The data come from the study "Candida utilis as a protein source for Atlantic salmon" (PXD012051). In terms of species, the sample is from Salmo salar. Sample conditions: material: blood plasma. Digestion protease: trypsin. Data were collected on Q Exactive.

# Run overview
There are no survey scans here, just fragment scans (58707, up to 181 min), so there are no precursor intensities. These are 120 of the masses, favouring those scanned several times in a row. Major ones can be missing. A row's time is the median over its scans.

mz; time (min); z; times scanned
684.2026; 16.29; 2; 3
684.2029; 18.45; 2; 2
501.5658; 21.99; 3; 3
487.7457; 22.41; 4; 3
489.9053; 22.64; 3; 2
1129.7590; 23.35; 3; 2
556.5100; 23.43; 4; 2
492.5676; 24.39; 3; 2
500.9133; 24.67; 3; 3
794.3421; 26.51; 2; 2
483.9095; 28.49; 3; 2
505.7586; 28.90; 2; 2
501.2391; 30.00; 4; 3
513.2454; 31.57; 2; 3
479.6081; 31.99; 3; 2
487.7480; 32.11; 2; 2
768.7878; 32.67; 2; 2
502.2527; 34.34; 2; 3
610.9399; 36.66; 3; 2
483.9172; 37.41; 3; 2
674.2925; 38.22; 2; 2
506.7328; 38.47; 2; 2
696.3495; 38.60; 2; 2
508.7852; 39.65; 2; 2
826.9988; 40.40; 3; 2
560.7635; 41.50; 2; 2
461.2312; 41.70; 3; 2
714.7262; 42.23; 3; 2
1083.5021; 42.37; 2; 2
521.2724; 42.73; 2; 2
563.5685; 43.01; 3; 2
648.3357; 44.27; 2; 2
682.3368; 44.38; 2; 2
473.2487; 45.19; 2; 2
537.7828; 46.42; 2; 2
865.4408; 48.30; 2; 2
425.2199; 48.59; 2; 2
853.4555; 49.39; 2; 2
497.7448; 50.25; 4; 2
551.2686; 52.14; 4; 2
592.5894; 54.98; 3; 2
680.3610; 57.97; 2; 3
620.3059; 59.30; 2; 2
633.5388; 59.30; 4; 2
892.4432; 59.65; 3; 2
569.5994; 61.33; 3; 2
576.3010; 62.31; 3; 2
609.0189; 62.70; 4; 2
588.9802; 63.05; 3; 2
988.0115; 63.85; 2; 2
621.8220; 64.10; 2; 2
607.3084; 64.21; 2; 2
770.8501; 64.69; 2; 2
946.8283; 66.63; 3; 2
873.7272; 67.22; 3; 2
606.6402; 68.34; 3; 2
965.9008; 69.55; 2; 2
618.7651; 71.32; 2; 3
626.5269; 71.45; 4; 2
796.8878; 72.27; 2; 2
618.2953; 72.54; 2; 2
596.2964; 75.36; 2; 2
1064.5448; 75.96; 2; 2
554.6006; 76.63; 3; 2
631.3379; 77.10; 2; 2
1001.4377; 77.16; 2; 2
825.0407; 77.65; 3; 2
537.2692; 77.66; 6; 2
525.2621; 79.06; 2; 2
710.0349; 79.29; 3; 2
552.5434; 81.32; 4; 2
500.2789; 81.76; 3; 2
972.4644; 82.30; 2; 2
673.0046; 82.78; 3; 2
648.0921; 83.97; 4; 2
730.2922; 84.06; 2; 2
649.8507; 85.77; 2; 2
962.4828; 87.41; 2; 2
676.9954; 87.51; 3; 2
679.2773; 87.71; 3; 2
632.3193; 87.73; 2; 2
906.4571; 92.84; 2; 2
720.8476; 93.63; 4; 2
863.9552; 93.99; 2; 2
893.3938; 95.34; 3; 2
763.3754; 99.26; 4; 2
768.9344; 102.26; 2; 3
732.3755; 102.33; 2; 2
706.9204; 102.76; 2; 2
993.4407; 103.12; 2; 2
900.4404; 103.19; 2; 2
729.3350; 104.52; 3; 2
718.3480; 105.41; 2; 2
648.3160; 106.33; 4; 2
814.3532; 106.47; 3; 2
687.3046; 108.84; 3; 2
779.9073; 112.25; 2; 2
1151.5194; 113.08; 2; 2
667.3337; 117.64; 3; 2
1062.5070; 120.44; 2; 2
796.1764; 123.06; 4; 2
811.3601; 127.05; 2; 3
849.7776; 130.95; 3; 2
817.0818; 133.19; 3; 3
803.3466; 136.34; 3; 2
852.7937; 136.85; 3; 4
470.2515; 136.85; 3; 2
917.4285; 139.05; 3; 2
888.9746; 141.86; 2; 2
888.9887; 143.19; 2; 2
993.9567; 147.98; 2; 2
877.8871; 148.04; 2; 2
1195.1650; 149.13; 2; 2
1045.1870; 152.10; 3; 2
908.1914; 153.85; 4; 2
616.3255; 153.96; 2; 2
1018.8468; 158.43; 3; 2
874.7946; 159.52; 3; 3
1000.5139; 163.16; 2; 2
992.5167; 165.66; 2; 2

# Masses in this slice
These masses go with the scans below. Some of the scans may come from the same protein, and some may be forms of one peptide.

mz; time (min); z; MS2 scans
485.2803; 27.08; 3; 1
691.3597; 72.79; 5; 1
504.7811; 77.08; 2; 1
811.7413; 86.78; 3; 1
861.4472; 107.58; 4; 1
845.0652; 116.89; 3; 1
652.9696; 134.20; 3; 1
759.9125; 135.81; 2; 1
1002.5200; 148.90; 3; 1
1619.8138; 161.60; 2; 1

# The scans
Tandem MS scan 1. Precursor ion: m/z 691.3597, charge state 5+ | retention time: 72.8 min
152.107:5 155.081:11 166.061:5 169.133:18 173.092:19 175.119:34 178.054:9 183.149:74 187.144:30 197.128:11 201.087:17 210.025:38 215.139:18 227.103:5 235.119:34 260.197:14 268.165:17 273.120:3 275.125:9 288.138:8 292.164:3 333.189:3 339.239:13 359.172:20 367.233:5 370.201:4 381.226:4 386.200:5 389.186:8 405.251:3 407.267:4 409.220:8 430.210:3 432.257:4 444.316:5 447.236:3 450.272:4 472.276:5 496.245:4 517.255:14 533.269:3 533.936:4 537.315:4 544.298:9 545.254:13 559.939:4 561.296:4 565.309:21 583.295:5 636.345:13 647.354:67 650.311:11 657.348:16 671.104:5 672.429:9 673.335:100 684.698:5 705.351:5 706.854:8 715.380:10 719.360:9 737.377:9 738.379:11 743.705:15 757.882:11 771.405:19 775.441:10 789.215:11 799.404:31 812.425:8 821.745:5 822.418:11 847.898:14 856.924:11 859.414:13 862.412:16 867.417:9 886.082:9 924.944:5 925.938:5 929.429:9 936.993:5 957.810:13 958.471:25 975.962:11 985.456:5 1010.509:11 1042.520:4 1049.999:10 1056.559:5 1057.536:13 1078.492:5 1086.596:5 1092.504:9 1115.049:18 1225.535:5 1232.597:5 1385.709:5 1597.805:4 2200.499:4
Explained peaks:
799.404	y14++
187.144	y3++
1115.049	y19++
215.139	b2
743.705	y19+++
847.898	y15-NH3++
260.197	y2
636.345	y11++
1057.536	y18-H2O++
957.810	y25+++
197.128	b2-H2O
672.429	y6
867.417	y22+++
821.745	y21+++
444.316	y4
1086.596	y9
1385.709	y12
1597.805	y14
407.267	b4-H2O
533.269	y14+++
405.251	y7++
Candidate: LTPLGVASLHPHPEYKNPDNANYNHDIALIK at M+1 - low; or LTPLGVASLHPHPEYKN[+0.9840]PDNANYNHDIALIK - low
Deamidation and a 13C precursor both add about 1 Da.
Source protein: complement subcomponent C1r (c1r, A0ABM3DC40)

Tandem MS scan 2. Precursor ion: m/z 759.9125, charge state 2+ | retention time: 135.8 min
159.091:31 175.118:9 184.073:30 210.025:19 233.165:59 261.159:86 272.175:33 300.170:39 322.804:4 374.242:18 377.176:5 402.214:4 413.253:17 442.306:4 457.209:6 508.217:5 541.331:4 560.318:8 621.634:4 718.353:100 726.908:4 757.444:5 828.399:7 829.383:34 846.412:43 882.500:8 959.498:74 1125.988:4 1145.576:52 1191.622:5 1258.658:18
Explained peaks:
718.353	y6
261.159	b2
959.498	y8
233.165	a2
1145.576	y9
846.412	y7
300.170	int(LW)
829.383	y7-NH3
272.175	int(LW-CO)
159.091	Imm-W
374.242	b3
1258.658	y10
413.253	int(LLW)
175.118	y1
560.318	b4
828.399	y7-H2O
457.209	int(PLMD)
377.176	y3
508.217	y4
Candidate: FLLWLQPLMDSR - high
Source protein: Coagulation factor X (proza, A0ABM3EXT5)

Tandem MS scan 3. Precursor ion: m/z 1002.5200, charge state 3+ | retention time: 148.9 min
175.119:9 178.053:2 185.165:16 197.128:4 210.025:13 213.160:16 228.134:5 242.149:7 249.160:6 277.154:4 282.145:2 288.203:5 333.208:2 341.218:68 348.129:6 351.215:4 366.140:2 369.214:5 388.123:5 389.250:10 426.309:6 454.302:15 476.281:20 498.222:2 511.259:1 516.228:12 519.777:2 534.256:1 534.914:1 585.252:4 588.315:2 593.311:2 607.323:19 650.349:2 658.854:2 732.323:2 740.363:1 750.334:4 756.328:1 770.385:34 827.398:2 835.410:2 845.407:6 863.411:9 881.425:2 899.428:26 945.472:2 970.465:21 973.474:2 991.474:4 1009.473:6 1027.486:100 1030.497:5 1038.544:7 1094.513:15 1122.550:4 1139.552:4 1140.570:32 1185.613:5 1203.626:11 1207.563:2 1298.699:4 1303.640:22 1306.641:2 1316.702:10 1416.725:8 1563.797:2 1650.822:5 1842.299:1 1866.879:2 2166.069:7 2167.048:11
Explained peaks:
1303.640	b24-H2O++
1203.626	y10
1316.702	b13
1416.725	y25++
1185.613	y10-H2O
1298.699	b13-H2O
593.311	y10-H2O++
658.854	b13++
650.349	y11-NH3++
Candidate: GDNKALGVGYLVEEDKLYLMTSINFSK at M+1 - very low; or QLQEYSELLESADSSKPRDALLDKLR at M+1 - very low
Different peptides fit this precursor.
Source protein: Uncharacterized protein LOC123723901 (LOC123723901, A0ABM3CW48), if the peptide is right

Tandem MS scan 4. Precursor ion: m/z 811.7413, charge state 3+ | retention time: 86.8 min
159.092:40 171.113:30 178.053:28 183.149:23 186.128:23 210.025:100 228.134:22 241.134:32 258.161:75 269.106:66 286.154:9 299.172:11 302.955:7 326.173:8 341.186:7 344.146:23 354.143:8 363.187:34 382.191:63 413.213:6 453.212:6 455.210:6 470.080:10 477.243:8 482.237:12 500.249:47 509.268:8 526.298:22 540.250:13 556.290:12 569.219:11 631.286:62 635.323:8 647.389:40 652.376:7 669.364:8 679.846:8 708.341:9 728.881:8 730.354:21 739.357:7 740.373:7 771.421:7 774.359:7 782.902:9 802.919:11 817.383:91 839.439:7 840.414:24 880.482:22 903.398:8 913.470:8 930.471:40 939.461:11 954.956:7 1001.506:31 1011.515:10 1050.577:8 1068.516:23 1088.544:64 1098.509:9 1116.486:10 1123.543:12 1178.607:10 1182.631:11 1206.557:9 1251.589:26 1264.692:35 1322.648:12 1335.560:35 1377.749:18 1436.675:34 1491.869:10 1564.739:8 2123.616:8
Explained peaks:
817.383	y7
1088.544	y10
631.286	y5
500.249	y4
930.471	y8
363.187	y3
1436.675	y13
1001.506	y9
171.113	b2
1251.589	y11
344.146	int(LDD)
526.298	b5
730.354	y6
482.237	y4-H2O
1123.543	y20-NH3++
556.290	b10++
1322.648	y12
1182.631	b11
299.172	b3
782.902	y14++
708.341	b13-NH3++
354.143	int(HSE)
509.268	b5-NH3
477.243	int(KNAY)
839.439	y15++
413.213	b4
455.210	int(SVMH)
Candidate: AVQNLDDIKNAYSALSVMHSEK - medium

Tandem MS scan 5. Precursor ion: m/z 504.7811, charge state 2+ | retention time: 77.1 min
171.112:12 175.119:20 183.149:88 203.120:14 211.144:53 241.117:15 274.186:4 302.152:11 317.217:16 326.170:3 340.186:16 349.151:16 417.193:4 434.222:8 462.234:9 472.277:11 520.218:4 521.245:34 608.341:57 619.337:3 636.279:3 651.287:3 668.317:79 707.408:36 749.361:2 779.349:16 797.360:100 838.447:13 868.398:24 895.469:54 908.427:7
Explained peaks:
608.341	y6
895.469	y9
707.408	y7
349.151	int(SGFG)
317.217	y3
838.447	y8
171.112	b2
302.152	b3
749.361	b8
Candidate: IGMVSGFGIK - high
Source protein: complement subcomponent C1r (c1r, A0ABM3DC40)

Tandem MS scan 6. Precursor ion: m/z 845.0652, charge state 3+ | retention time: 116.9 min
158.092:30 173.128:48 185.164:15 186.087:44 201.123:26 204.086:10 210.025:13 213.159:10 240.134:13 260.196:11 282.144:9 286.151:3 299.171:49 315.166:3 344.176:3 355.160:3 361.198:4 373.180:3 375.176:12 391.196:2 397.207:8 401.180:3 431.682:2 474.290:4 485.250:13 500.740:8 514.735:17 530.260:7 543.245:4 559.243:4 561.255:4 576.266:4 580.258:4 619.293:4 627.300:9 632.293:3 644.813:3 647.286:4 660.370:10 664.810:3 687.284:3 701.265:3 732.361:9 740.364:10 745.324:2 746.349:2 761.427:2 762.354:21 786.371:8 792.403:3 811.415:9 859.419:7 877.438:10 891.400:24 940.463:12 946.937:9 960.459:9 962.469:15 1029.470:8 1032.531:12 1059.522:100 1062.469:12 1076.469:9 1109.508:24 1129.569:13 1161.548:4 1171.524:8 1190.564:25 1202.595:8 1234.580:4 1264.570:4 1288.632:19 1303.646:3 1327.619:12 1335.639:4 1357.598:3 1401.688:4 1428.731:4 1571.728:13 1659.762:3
Explained peaks:
1059.522	y9
173.128	a2
186.087	int(GQ)
158.092	y1-NH3
201.123	b2
1190.564	y10
1109.508	y19++
762.354	y6
962.469	y8
1571.728	y13
485.250	int(IWGQ)
1327.619	y11
946.937	y16++
786.371	y13++
530.260	y9++
559.243	y5-NH3
576.266	y5
647.286	int(PPMFSS)
315.166	b3
373.180	y3-H2O
286.151	y2-H2O
391.196	y3
745.324	y6-NH3
Candidate: SLNPPMFSSPFHMPSIWGQSER at M+1 - high
Source protein: Clusterin (LOC106607816, A0A1S3S8J7)

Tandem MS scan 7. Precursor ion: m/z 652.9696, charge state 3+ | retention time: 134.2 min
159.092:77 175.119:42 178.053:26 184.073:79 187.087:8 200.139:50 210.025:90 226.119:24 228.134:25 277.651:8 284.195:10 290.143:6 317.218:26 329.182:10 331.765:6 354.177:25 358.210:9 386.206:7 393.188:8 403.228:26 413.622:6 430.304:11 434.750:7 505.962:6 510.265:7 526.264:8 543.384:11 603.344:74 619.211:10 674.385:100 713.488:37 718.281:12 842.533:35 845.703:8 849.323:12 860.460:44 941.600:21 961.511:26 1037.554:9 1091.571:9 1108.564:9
Explained peaks:
674.385	y6
159.092	Imm-W
603.344	y5
860.460	y7
175.119	y1
403.228	y3
961.511	y8
849.323	b9
718.281	b8
329.182	y6-NH3++
619.211	b7
1108.564	y9
386.206	y3-NH3
290.143	y2
Candidate: ASGC[+57.0215]AGDVMFTWASLLDR - high
Source protein: Vascular cell adhesion protein 1 isoform X1 (LOC106598299, A0A1S3QXK6)
Probably mixed in: NITPQQAMEVEGLLLGLK (3+, m/z 652.03): b2 228.134, y3 317.218, y4 430.304, y5 543.384, y7 713.488, y8 842.533, y9 941.600

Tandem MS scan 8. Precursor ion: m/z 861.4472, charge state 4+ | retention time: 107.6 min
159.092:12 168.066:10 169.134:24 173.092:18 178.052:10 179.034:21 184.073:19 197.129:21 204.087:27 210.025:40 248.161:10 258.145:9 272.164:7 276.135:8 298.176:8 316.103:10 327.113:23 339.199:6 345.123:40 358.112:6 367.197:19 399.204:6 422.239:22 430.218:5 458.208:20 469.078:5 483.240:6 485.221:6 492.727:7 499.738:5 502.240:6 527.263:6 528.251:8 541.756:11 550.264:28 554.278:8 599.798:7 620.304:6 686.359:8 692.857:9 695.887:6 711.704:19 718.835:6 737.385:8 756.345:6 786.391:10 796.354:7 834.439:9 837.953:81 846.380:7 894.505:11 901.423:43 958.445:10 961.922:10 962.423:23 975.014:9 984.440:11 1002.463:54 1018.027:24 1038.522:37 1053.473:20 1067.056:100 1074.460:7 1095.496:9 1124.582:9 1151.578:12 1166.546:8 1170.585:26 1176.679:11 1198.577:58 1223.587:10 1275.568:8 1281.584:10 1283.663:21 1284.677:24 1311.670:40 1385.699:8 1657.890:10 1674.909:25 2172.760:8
Explained peaks:
837.953	y15++
1198.577	b10
1002.463	b8
901.423	b7
1311.670	b11
345.123	int(PSC[+57.0215])
550.264	b9++
1170.585	a10
1674.909	y15
1018.027	y18++
327.113	int(PSC[+57.0215]-H2O)
422.239	y3
458.208	int(IPSC[+57.0215])
159.092	Imm-W
984.440	b8-H2O
541.756	b9-NH3++
894.505	y16++
786.391	b6
1657.890	y15-NH3
258.145	y2-NH3
298.176	int(TPV)
599.798	b10++
492.727	b8-H2O++
Candidate: TWRDNLDTPVIPSC[+57.0215]IPVC[+57.0215]GRPTVSLSVFQK - fairly high
Source protein: complement subcomponent C1r (c1r, A0ABM3DC40)

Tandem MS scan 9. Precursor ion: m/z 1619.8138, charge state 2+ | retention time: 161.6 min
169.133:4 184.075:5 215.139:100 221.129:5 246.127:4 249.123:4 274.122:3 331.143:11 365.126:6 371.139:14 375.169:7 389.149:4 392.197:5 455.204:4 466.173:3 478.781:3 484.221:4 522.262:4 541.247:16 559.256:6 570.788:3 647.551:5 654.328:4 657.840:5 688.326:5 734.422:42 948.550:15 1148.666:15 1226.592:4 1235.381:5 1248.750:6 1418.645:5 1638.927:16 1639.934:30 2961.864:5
Explained peaks: none made
Candidate: unassigned

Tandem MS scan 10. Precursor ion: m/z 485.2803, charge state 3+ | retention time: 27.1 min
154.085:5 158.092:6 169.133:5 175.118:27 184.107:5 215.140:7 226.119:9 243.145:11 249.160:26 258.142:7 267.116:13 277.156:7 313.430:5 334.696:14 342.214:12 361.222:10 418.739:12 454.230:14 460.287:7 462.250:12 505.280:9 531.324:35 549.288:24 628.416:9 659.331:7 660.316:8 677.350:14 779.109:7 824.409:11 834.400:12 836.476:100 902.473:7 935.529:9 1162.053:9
Explained peaks:
836.476	b6
531.324	y5
175.118	y1
418.739	b6++
460.287	y4
215.140	int(LT)
158.092	y1-NH3
Candidate: LQRKYFSAALTR - medium
Source protein: Uncharacterized protein LOC123723901 (LOC123723901, A0ABM3CW48), if the peptide is right

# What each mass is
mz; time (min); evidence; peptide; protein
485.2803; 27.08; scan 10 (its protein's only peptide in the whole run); LQRKYFSAALTR (uncertain); Uncharacterized protein LOC123723901 (A0ABM3CW48), if the peptide is right (rests on one peptide)
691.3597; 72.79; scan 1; LTPLGVASLHPHPEYKNPDNANYNHDIALIK at M+1 (uncertain); c1r
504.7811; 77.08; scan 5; IGMVSGFGIK; c1r
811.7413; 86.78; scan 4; AVQNLDDIKNAYSALSVMHSEK (uncertain); -
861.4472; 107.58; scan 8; TWRDNLDTPVIPSC[+57.0215]IPVC[+57.0215]GRPTVSLSVFQK; c1r
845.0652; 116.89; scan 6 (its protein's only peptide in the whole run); SLNPPMFSSPFHMPSIWGQSER at M+1; Clusterin (A0A1S3S8J7) (rests on one peptide)
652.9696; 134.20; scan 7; ASGC[+57.0215]AGDVMFTWASLLDR; Vascular cell adhesion protein 1 isoform X1 (A0A1S3QXK6)
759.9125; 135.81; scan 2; FLLWLQPLMDSR; proza
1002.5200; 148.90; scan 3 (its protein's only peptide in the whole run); GDNKALGVGYLVEEDKLYLMTSINFSK at M+1 (only a guess); Uncharacterized protein LOC123723901 (A0ABM3CW48), if the peptide is right (rests on one peptide)
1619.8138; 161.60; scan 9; unknown; -

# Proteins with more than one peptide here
- Scans 1, 5 and 8: 3 peptides of complement subcomponent C1r (c1r, A0ABM3DC40). These scans cover residues 427-456, 525-555 and 583-592 of its 707 residues.